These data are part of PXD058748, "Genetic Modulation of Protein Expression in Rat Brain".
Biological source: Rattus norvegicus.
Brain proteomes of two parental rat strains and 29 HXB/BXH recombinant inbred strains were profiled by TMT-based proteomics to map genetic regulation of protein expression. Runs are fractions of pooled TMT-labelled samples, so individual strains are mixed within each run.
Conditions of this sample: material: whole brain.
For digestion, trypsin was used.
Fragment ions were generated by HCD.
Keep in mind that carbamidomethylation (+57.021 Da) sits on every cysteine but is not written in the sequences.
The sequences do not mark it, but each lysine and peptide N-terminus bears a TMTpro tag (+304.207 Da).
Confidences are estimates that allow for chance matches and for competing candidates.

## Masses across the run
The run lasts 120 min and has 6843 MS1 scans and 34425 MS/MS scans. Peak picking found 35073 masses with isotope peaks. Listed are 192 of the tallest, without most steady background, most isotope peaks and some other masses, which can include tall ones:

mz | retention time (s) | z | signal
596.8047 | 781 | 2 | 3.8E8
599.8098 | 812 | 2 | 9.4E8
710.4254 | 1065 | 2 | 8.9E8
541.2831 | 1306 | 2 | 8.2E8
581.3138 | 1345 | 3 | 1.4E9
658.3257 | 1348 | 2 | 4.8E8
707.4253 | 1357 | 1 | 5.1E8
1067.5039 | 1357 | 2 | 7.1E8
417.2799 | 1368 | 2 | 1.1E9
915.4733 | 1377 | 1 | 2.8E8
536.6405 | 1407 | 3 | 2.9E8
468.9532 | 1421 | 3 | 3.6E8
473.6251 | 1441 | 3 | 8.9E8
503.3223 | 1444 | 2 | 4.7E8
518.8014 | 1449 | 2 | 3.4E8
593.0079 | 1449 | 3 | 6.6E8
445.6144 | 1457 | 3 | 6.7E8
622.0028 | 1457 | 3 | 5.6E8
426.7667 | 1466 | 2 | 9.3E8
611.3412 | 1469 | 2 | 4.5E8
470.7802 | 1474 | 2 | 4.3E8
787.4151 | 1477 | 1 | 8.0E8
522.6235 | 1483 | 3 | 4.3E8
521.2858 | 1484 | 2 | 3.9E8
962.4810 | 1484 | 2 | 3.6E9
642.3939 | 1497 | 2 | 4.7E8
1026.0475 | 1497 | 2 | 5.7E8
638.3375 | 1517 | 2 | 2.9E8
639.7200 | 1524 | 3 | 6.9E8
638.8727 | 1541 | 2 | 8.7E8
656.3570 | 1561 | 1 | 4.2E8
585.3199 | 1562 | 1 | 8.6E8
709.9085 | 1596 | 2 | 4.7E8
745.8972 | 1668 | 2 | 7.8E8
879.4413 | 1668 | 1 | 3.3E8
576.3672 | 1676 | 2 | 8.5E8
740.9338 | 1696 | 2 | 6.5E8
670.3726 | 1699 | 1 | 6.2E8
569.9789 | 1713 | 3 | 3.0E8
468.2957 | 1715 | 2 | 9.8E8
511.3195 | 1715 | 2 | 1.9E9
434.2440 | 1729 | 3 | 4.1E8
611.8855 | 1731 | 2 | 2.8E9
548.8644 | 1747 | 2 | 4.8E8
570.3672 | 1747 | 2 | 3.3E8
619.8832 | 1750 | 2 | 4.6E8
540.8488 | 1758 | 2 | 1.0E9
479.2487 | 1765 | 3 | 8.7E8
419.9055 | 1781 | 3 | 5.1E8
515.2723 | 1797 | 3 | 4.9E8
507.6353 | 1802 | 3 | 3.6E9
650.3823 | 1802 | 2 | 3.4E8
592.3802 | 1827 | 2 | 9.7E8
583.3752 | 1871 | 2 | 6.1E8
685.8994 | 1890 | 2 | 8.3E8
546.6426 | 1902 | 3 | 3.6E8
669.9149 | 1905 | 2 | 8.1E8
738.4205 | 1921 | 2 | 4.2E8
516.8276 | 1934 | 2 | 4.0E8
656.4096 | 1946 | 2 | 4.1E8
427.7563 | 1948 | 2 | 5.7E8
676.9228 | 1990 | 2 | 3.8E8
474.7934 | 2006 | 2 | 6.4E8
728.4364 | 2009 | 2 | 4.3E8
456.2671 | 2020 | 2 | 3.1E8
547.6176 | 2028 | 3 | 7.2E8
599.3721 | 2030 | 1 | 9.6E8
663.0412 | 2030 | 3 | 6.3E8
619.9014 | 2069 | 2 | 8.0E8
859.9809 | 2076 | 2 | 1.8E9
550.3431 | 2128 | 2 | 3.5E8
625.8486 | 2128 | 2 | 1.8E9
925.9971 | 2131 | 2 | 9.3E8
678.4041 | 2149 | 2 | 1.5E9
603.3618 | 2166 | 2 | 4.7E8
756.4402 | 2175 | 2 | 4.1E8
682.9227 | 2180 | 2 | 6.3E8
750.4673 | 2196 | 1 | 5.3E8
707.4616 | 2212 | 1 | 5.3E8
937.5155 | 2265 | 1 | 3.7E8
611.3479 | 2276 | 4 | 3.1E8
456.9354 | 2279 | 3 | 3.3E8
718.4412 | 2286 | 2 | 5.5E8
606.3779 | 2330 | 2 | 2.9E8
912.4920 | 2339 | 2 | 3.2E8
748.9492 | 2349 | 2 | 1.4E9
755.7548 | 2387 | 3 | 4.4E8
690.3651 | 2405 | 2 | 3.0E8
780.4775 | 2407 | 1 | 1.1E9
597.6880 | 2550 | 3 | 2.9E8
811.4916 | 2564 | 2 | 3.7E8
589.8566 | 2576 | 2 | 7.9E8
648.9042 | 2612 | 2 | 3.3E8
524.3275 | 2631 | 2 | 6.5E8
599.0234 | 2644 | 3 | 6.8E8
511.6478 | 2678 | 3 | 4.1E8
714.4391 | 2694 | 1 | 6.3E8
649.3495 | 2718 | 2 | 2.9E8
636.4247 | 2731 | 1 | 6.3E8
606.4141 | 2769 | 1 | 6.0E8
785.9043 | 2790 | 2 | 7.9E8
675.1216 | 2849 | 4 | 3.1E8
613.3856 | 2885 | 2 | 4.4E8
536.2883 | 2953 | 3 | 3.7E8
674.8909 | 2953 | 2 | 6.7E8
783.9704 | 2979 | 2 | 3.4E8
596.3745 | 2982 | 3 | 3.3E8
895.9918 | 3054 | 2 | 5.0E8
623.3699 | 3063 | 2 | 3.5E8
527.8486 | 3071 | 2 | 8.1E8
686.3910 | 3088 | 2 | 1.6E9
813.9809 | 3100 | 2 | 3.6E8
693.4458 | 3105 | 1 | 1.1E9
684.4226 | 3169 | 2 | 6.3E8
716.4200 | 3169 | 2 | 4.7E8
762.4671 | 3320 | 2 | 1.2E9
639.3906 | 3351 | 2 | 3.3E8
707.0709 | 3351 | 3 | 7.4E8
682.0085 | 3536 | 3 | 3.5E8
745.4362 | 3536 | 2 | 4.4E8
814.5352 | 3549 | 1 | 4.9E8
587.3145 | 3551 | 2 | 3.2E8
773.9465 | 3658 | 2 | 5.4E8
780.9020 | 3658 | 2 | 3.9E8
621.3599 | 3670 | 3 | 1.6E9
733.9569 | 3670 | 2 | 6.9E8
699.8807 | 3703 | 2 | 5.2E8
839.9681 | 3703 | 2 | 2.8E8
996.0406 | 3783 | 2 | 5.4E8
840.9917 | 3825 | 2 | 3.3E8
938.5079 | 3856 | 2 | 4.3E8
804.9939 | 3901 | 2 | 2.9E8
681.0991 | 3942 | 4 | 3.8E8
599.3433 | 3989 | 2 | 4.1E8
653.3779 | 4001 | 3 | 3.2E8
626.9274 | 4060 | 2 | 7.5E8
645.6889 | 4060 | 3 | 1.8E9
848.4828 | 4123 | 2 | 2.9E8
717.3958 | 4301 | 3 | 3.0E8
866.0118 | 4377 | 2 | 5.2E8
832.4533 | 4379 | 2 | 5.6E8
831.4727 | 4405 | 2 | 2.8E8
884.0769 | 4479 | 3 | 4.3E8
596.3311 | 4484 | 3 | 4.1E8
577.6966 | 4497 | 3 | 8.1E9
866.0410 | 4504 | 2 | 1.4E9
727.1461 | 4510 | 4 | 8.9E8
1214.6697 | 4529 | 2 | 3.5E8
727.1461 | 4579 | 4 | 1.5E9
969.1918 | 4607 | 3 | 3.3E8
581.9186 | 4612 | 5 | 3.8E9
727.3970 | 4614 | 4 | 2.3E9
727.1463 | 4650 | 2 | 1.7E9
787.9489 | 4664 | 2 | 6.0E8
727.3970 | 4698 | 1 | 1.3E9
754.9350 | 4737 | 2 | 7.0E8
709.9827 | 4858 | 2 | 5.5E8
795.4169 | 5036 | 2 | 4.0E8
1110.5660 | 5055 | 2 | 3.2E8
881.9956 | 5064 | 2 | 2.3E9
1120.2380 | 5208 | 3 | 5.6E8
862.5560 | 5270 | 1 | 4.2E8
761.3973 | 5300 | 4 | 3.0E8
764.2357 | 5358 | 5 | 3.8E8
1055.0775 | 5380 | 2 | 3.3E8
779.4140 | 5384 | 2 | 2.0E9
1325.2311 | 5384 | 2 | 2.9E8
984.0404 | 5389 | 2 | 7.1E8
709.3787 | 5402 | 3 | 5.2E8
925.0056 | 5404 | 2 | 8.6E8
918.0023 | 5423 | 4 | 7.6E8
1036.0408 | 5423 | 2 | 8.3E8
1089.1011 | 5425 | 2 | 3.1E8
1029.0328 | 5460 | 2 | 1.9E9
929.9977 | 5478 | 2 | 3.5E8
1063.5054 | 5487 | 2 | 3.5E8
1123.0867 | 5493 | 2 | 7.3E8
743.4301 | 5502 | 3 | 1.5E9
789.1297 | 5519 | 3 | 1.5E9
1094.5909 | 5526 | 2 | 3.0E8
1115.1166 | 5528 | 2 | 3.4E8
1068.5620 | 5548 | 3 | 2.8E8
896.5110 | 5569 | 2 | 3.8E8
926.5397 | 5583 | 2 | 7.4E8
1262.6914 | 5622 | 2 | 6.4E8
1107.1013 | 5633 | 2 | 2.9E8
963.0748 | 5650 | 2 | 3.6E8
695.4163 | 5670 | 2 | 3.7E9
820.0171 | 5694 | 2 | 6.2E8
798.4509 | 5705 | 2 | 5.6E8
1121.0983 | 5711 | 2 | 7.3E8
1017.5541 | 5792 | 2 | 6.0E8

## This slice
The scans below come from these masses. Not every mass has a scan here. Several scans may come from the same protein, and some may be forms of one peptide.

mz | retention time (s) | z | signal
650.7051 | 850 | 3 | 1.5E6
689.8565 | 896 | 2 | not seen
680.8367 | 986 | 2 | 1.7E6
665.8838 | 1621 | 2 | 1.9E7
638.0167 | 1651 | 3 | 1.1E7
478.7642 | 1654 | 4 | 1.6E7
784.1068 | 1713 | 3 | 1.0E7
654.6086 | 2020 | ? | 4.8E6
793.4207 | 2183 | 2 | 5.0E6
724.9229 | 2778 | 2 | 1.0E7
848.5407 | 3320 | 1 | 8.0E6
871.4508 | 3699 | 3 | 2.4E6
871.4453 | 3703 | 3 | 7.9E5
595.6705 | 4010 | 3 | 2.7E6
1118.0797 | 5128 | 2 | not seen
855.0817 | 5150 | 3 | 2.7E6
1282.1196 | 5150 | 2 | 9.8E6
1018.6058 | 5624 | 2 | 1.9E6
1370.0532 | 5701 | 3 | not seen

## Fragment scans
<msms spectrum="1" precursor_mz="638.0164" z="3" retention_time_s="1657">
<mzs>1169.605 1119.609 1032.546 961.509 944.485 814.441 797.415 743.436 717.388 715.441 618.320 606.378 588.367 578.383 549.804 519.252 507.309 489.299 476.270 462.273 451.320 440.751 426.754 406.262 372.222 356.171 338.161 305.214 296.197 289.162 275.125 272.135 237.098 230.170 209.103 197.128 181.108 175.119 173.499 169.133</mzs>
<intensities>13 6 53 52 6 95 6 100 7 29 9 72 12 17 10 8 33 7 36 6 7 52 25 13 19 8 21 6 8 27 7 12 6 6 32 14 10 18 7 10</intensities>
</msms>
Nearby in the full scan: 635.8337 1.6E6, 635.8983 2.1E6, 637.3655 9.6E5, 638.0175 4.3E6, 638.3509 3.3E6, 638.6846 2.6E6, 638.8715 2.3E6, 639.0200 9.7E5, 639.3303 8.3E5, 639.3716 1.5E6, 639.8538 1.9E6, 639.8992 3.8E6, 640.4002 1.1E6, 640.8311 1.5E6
Labelled peaks: y1 at 175.119; y2 at 289.162; y4 at 519.252; y5 at 618.320; y6 at 717.388; y7 at 814.441; y8 at 961.509; y9 at 1032.546; y10 at 1169.605; b1 at 406.262; b2 at 507.309; b3 at 606.378; b4 at 743.436; b4²⁺ at 372.222; b5²⁺ at 440.751; b6²⁺ at 476.270; b7²⁺ at 549.804; y2-NH3 at 272.135; y7-NH3 at 797.415; y8-NH3 at 944.485; b2-H2O at 489.299; b3-H2O at 588.367; a3 at 578.383; a4 at 715.441; internal PV-CO at 169.133; internal HA-CO at 181.108; internal PV at 197.128; internal HA at 209.103; internal HH at 275.125; internal PVV at 296.197; internal HAF at 356.171; tag ion at 305.214
Matches: {"TTVHHAFPVVTENR": "99%"}
Protein: Chloride channel protein (Clcn6, A6IU39)

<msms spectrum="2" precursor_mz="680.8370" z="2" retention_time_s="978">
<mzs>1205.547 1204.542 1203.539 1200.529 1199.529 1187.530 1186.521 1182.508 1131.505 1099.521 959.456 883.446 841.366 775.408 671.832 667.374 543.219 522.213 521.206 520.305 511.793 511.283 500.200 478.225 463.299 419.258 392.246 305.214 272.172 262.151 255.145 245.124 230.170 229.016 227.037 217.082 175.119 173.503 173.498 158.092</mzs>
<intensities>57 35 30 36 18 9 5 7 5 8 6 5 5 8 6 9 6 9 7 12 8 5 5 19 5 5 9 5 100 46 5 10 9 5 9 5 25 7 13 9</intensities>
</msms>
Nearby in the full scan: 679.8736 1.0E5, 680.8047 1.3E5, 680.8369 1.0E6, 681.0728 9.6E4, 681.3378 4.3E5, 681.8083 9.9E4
Labelled peaks: y1 at 175.119; y2 at 262.151; y4 at 478.225; y7 at 841.366; b1 at 392.246; b2 at 520.305; b3 at 667.374; b5 at 883.446; b7 at 1099.521; y1-NH3 at 158.092; y2-NH3 at 245.124; parent-H2O²⁺ at 671.832; tag ion at 305.214
Matches: {"SQFSESESR": "99%"}
Protein: KIAA1671 homolog (Kiaa1671, A0A0G2JZ88)

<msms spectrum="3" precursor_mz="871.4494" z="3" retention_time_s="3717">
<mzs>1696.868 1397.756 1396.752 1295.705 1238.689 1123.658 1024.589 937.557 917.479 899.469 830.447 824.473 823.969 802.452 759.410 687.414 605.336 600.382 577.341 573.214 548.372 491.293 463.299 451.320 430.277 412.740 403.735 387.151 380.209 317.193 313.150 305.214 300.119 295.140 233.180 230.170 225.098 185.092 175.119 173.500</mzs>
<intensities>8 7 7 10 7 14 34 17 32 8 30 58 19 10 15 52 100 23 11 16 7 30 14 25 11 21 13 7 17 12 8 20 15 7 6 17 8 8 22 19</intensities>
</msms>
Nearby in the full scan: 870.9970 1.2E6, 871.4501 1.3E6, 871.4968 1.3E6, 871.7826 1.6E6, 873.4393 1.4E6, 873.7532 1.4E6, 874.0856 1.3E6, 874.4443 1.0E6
Labelled peaks: y1 at 175.119; y3 at 317.193; y4 at 430.277; y6 at 600.382; y7 at 687.414; y8 at 824.473; y8²⁺ at 412.740; y9 at 937.557; y10 at 1024.589; y11 at 1123.658; y12 at 1238.689; y13 at 1295.705; y14 at 1396.752; b1 at 491.293; b2 at 605.336; b4 at 759.410; b5 at 830.447; b6 at 917.479; y8-H2O²⁺ at 403.735; b6-H2O at 899.469; a1 at 463.299; a2 at 577.341; a5 at 802.452; internal SP at 185.092; internal HS at 225.098; internal PSD at 300.119; internal PGAS at 313.150; internal SPSD at 387.151; internal PSDTGD at 573.214; tag ion at 305.214; y14 M+1 at 1397.756
Matches: {"WNPGASPSDTGDVSIHSGIIAAR": "99%"}
Protein: Glycogen debranching enzyme (Agl, A6HVA9)

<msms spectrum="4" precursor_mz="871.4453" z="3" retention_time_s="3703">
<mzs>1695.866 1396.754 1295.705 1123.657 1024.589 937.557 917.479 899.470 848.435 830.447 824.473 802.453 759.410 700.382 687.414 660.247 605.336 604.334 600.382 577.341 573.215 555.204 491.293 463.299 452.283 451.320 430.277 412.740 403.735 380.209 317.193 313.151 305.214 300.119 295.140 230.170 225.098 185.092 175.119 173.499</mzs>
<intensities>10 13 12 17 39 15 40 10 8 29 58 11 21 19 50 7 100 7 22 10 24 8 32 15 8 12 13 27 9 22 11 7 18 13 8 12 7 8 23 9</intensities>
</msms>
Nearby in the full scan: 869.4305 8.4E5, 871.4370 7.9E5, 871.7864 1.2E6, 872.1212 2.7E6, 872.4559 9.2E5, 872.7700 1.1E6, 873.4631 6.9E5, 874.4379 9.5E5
The same precursor as scan 3 and at about the same time. Recurring here: that scan's y7, y8, y8²⁺, y9, y10, y11, y13 and y14.
Labelled peaks: y1 at 175.119; y3 at 317.193; y4 at 430.277; y6 at 600.382; y7 at 687.414; y8 at 824.473; y8²⁺ at 412.740; y9 at 937.557; y10 at 1024.589; y11 at 1123.657; y13 at 1295.705; y14 at 1396.754; y17 at 1695.866; y17²⁺ at 848.435; b1 at 491.293; b2 at 605.336; b4 at 759.410; b5 at 830.447; b6 at 917.479; y8-H2O²⁺ at 403.735; b6-H2O at 899.470; a1 at 463.299; a2 at 577.341; a5 at 802.453; internal SP at 185.092; internal HS at 225.098; internal PSD at 300.119; internal PGAS at 313.151; internal PSDTGD at 573.215; tag ion at 305.214
Matches: {"WNPGASPSDTGDVSIHSGIIAAR": "90%"}
Protein: Glycogen debranching enzyme (Agl, A6HVA9)

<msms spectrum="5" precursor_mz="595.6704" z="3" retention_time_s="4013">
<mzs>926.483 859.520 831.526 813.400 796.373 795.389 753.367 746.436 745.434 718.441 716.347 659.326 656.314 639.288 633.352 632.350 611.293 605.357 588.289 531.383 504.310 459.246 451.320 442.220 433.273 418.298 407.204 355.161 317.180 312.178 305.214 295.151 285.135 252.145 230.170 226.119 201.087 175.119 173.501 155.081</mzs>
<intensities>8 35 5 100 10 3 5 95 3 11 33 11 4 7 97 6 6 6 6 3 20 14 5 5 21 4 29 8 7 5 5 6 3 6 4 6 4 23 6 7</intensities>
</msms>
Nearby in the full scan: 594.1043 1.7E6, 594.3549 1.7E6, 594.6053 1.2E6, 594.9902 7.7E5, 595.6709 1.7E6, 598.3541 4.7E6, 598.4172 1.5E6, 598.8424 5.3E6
Labelled peaks: y1 at 175.119; y2 at 312.178; y3 at 459.246; y4 at 588.289; y5 at 659.326; y6 at 716.347; y7 at 813.400; y7²⁺ at 407.204; y8 at 926.483; b1 at 433.273; b2 at 504.310; b3 at 633.352; b4 at 746.436; b5 at 859.520; y2-NH3 at 295.151; y3-NH3 at 442.220; y7-H2O at 795.389; y7-NH3 at 796.373; y11-H2O²⁺ at 632.350; a3 at 605.357; a4 at 718.441; a5 at 831.526; internal PG at 155.081; internal AE at 201.087; internal PGA at 226.119; internal FH at 285.135; internal PGAE at 355.161; internal PGAEFH at 639.288; tag ion at 305.214
Matches: {"QAELLLPGAEFHR": "99%"}
Protein: Tripeptidyl-peptidase 1 (Tpp1, Q9EQV6)

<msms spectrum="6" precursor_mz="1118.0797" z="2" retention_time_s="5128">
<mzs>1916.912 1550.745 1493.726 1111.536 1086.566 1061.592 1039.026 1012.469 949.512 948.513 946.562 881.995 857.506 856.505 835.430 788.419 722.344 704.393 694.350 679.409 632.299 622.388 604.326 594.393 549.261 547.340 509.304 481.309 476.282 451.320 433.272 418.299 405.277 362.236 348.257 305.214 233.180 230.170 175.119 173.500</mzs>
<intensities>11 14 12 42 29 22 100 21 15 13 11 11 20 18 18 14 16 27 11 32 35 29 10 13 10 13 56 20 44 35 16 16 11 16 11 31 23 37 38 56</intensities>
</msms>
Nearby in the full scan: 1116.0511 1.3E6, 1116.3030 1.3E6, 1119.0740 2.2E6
Labelled peaks: y1 at 175.119; y4 at 476.282; y6 at 704.393; b1 at 433.272; b3 at 722.344; b4 at 835.430; b5 at 948.513; b6 at 1061.592; a1 at 405.277; a3 at 694.350; tag ion at 305.214; b5 M+1 at 949.512
Matches: {"QCELLLEEPDLDSTIR": "99%"}
Protein: Intraflagellar transport protein 140 homolog (Ift140, F1LY69)
Probable second peptide in the scan: GFIGPGIDVPAPDM(ox)STGER (2+, m/z 1118.56): b2 at 509.304; y5 at 549.261; b3 at 622.388; b4 at 679.409; b7 at 946.562

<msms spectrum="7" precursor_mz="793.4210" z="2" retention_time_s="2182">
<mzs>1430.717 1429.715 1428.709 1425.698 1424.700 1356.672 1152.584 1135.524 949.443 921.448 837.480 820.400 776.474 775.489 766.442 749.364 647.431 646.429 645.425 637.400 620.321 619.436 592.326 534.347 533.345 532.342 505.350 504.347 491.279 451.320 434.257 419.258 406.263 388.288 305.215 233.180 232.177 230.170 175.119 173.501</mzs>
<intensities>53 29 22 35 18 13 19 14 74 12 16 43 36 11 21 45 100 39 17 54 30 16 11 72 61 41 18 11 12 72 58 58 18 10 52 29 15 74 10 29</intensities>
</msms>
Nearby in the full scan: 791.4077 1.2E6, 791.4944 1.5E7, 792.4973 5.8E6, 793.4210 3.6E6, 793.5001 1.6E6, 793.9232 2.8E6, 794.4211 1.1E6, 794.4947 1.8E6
Labelled peaks: y1 at 451.320; y2 at 637.400; y3 at 766.442; y4 at 837.480; y7 at 1152.584; b1 at 434.257; b2 at 491.279; b3 at 620.321; b4 at 749.364; b5 at 820.400; b6 at 949.443; b7 at 1135.524; a1 at 406.263; a3 at 592.326; a6 at 921.448; tag ion at 305.215
Matches: {"EGEEAEWK": "99%"}
Protein: Electroneutral sodium bicarbonate exchanger 1 (Slc4a8, Q6RVG2)

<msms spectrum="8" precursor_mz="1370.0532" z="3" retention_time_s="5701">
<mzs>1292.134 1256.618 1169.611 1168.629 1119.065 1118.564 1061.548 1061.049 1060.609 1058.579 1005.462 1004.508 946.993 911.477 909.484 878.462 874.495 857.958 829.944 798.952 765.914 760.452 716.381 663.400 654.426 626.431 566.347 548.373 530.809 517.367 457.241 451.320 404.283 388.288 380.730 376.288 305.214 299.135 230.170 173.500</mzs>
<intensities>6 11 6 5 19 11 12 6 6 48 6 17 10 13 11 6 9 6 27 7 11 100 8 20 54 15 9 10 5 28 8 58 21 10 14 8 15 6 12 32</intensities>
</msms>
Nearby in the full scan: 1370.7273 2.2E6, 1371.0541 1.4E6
Labelled peaks: y1 at 451.320; y2 at 566.347; y3 at 663.400; y4 at 760.452; y4²⁺ at 380.730; y5 at 874.495; y7 at 1058.579; b1 at 404.283; b2 at 517.367; b3 at 654.426; b7 at 1060.609; b7²⁺ at 530.809; b10²⁺ at 716.381; b11²⁺ at 765.914; b12²⁺ at 829.944; b13²⁺ at 911.477; b14²⁺ at 946.993; b15²⁺ at 1004.508; b16²⁺ at 1061.049; b17²⁺ at 1118.564; b19²⁺ at 1256.618; b20²⁺ at 1292.134; y8-H2O at 1168.629; y8-NH3 at 1169.611; a1 at 376.288; a3 at 626.431; internal PSN at 299.135; tag ion at 305.214; b16²⁺ M+1 at 1061.548; b17²⁺ M+1 at 1119.065
Matches: {"VLHPPPDQENVQYADLDFEAILLQPSNPPDK": "99%"}
Protein: Acylamino-acid-releasing enzyme (Apeh, P13676)

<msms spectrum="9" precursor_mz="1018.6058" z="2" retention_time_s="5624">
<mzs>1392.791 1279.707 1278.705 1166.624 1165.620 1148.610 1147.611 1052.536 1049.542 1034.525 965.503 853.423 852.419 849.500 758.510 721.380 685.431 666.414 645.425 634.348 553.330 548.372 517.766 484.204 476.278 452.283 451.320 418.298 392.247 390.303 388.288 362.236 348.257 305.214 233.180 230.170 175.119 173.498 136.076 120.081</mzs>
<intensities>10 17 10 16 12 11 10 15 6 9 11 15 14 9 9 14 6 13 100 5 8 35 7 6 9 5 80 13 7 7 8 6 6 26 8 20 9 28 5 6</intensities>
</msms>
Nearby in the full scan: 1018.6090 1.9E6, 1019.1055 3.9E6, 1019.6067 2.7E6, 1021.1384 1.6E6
Labelled peaks: y1 at 451.320; y2 at 548.372; y3 at 645.425; y4 at 758.510; b1 at 362.236; b2 at 476.278; b4 at 634.348; b5 at 721.380; b6 at 852.419; b7 at 965.503; b8 at 1052.536; b9 at 1165.620; b10 at 1278.705; b8-H2O at 1034.525; b9-H2O at 1147.611; tag ion at 305.214; b6 M+1 at 853.423; b9-H2O M+1 at 1148.610; b9 M+1 at 1166.624
Matches: {"GNGTSMISLIIPPK": "99%"}
Protein: Eukaryotic peptide chain release factor subunit 1 (Etf1, Q5U2Q7)

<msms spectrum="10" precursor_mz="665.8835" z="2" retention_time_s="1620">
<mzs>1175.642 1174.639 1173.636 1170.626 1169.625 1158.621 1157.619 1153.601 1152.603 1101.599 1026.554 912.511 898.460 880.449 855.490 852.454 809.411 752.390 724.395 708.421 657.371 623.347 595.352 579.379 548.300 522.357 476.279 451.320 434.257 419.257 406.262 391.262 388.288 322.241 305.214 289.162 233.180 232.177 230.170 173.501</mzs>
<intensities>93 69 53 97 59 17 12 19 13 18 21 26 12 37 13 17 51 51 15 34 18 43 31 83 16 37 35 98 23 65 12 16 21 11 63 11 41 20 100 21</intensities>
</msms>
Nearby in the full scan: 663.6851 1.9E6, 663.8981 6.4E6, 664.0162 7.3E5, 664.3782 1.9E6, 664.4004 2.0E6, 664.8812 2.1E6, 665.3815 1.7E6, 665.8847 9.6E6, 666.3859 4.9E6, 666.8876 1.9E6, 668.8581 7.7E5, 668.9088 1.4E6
Labelled peaks: y1 at 451.320; y2 at 522.357; y3 at 579.379; y4 at 708.421; y5 at 855.490; y6 at 912.511; b1 at 419.257; b2 at 476.279; b3 at 623.347; b4 at 752.390; b5 at 809.411; b6 at 880.449; a1 at 391.262; a3 at 595.352; a4 at 724.395; a6 at 852.454; parent-NH3²⁺ at 657.371; tag ion at 305.214
Matches: {"NGFEGAK": "99%"}
Protein: Pirin (Pir, Q5M827)

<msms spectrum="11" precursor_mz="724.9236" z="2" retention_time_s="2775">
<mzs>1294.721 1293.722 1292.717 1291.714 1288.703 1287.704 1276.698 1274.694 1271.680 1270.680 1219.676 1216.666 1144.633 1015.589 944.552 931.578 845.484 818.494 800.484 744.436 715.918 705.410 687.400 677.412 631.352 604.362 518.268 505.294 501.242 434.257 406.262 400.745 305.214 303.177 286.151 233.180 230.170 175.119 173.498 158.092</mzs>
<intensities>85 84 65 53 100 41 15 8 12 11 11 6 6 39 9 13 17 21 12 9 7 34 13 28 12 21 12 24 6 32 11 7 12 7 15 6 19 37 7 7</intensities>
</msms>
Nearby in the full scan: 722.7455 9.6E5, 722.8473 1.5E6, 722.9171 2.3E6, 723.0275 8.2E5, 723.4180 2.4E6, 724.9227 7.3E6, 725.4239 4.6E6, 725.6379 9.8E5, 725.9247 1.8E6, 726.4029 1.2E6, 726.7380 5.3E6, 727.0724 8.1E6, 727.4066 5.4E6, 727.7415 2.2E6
Labelled peaks: y1 at 175.119; y2 at 303.177; y4 at 518.268; y5 at 631.352; y6 at 744.436; y7 at 845.484; y8 at 944.552; y9 at 1015.589; b1 at 434.257; b2 at 505.294; b3 at 604.362; b4 at 705.410; b5 at 818.494; b6 at 931.578; y1-NH3 at 158.092; y2-NH3 at 286.151; y4-NH3 at 501.242; b4-H2O at 687.400; b5-H2O at 800.484; a1 at 406.262; a4 at 677.412; parent-H2O²⁺ at 715.918; tag ion at 305.214
Matches: {"EAVTILSQQR": "99%"}
Protein: Golgi-associated PDZ and coiled-coil motif-containing protein (Gopc, A0A8I5ZTW6)

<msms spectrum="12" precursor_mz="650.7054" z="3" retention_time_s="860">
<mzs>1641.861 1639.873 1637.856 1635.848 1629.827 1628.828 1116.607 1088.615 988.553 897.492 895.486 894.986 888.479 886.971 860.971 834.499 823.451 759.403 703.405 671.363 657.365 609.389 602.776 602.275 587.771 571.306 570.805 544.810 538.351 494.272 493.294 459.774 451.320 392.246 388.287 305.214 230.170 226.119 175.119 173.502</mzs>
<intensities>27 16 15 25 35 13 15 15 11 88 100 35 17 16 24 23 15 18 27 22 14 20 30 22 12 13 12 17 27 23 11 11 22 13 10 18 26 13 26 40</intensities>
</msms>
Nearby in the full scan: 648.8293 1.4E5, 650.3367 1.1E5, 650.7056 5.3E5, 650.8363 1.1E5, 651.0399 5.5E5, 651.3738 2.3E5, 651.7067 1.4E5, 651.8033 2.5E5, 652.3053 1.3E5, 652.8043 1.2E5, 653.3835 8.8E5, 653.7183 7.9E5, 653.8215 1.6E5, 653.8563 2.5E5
Labelled peaks: y1 at 451.320; y2 at 538.351; y3 at 609.389; y5 at 834.499; b1 at 392.246; b2 at 493.294; b7 at 988.553; b8 at 1116.607; b10²⁺ at 671.363; b4-NH3 at 703.405; a8 at 1088.615; tag ion at 305.214
Matches: {"STARPNGQPQASK": "99%"}
Protein: small monomeric GTPase (Rab5b, F7F3T1)

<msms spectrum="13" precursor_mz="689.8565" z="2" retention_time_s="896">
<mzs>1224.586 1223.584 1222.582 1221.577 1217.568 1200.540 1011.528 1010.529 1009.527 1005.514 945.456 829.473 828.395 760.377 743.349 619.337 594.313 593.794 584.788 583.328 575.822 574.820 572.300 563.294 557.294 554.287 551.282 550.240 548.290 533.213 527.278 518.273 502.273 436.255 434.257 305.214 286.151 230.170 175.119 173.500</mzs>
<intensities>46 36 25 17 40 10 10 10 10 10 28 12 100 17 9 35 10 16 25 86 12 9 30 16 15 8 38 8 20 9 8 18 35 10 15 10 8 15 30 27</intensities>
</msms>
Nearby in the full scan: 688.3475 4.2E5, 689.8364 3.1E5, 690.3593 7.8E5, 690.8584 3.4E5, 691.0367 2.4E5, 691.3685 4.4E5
Labelled peaks: y1 at 175.119; y4 at 550.240; y6 at 760.377; y8 at 945.456; b1 at 434.257; b3 at 619.337; b5 at 829.473; y2-NH3 at 286.151; y4-NH3 at 533.213; y6-NH3 at 743.349; tag ion at 305.214
Matches: {"EGQPICSQR": "98%"}
Protein: Integrin beta-3 (Itgb3, Q8R2H2)

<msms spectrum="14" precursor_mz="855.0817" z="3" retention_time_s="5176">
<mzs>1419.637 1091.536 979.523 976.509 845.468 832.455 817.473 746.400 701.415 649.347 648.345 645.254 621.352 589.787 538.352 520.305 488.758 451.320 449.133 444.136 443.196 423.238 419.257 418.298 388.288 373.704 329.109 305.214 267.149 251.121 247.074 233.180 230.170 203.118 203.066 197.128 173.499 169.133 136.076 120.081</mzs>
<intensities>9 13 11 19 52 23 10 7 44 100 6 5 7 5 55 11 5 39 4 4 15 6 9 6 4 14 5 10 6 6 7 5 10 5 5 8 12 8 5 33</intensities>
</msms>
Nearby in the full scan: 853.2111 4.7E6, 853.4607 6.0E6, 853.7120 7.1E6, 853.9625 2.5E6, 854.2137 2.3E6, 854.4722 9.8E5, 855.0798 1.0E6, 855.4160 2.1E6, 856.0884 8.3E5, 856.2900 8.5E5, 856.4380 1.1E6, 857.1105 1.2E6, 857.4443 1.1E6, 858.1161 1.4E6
Labelled peaks: y1 at 451.320; y2 at 538.352; y3 at 701.415; y4 at 832.455; y5 at 979.523; b1 at 419.257; b2 at 520.305; b3 at 649.347; b4 at 746.400; b5 at 845.468; b6 at 976.509; b7 at 1091.536; b11-H2O at 1419.637; a3 at 621.352; a5 at 817.473; internal PV-CO at 169.133; internal PV at 197.128; internal DS at 203.066; internal MD at 247.074; internal PVMD at 443.196; internal MDSD at 449.133; internal PVMDSD at 645.254; immonium F at 120.081; immonium Y at 136.076; tag ion at 305.214
Matches: {"NTEPVMDSDGSFFMYSK": "99%"}
Protein: Ig gamma-2B chain C region (Igh-1a, P20761)

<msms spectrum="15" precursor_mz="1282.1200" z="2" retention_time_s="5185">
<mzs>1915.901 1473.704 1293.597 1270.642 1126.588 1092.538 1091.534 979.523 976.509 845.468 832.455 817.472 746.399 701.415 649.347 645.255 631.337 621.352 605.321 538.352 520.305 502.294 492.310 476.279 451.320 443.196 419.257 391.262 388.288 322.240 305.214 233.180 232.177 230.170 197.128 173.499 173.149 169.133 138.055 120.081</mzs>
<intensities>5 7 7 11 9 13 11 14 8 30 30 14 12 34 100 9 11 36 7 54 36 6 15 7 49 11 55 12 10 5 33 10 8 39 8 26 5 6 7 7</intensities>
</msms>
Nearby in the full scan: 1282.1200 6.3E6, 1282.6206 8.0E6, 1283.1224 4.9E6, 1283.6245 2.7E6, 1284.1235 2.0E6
Same neutral mass as scan 14, at another charge and at about the same time. The peaks in common include scan 14's b5, b6, b7, y1, y2, y3, y4 and y5.
Labelled peaks: y1 at 451.320; y2 at 538.352; y3 at 701.415; y4 at 832.455; y5 at 979.523; y6 at 1126.588; y8 at 1270.642; b1 at 419.257; b2 at 520.305; b3 at 649.347; b4 at 746.399; b5 at 845.468; b6 at 976.509; b7 at 1091.534; b9 at 1293.597; b2-H2O at 502.294; b3-H2O at 631.337; a1 at 391.262; a2 at 492.310; a3 at 621.352; a5 at 817.472; internal PV-CO at 169.133; internal PV at 197.128; internal PVMD at 443.196; internal PVMDSD at 645.255; immonium F at 120.081; tag ion at 305.214; b7 M+1 at 1092.538
Matches: {"NTEPVMDSDGSFFMYSK": "99%"}
Protein: Ig gamma-2B chain C region (Igh-1a, P20761)

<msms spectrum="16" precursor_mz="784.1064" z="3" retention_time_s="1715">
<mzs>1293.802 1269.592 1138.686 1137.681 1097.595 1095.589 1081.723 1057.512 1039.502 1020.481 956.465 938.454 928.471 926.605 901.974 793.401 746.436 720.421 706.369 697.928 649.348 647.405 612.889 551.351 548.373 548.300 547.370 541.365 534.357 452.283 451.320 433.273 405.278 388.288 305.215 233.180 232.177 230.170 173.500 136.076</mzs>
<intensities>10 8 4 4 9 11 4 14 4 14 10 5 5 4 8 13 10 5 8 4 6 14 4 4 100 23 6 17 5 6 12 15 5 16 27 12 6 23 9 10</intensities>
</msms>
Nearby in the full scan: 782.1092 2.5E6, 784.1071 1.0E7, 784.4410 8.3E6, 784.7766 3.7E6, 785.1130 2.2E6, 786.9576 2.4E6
Labelled peaks: y1 at 451.320; y2 at 548.373; y4 at 1081.723; y4²⁺ at 541.365; y6 at 1293.802; y6²⁺ at 647.405; y7²⁺ at 697.928; b1 at 433.273; b2 at 548.300; b3 at 649.348; b4 at 706.369; b5 at 793.401; b6 at 956.465; b7 at 1057.512; b9 at 1269.592; b11²⁺ at 901.974; b6-H2O at 938.454; b7-H2O at 1039.502; a1 at 405.278; a6 at 928.471; internal TK at 534.357; internal PDTK at 746.436; immonium Y at 136.076; tag ion at 305.215
Matches: {"QDTGSYTPDTKPK": "99%"}
Protein: Modulator of VRAC current 1 (Mlc1, D4ABB2)

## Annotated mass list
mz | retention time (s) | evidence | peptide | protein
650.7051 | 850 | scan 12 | STARPNGQPQASK | Rab5b
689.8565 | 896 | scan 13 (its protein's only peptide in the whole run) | EGQPICSQR | Itgb3 (rests on one peptide)
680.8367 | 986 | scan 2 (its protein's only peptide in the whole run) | SQFSESESR | KIAA1671 homolog (A0A0G2JZ88) (rests on one peptide)
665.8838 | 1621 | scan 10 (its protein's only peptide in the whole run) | NGFEGAK | Pir (rests on one peptide)
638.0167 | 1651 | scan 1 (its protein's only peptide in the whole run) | TTVHHAFPVVTENR | Clcn6 (rests on one peptide)
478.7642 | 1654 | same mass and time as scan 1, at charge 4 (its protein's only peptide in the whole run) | TTVHHAFPVVTENR | Clcn6 (rests on one peptide)
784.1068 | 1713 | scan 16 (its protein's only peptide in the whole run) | QDTGSYTPDTKPK | Mlc1 (rests on one peptide)
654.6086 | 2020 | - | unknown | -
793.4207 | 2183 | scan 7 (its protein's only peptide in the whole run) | EGEEAEWK | Slc4a8 (rests on one peptide)
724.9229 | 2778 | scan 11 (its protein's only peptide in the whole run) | EAVTILSQQR | Gopc (rests on one peptide)
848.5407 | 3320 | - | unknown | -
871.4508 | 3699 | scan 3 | WNPGASPSDTGDVSIHSGIIAAR | Agl
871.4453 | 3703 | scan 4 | WNPGASPSDTGDVSIHSGIIAAR | Agl
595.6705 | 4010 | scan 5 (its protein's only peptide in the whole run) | QAELLLPGAEFHR | Tpp1 (rests on one peptide)
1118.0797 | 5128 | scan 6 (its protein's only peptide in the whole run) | QCELLLEEPDLDSTIR | Ift140 (rests on one peptide)
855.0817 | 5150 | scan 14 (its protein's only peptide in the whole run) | NTEPVMDSDGSFFMYSK | Igh-1a (rests on one peptide)
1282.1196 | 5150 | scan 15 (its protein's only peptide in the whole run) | NTEPVMDSDGSFFMYSK | Igh-1a (rests on one peptide)
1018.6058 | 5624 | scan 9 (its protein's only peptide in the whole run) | GNGTSMISLIIPPK | Etf1 (rests on one peptide)
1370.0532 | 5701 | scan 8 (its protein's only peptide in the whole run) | VLHPPPDQENVQYADLDFEAILLQPSNPPDK | Apeh (rests on one peptide)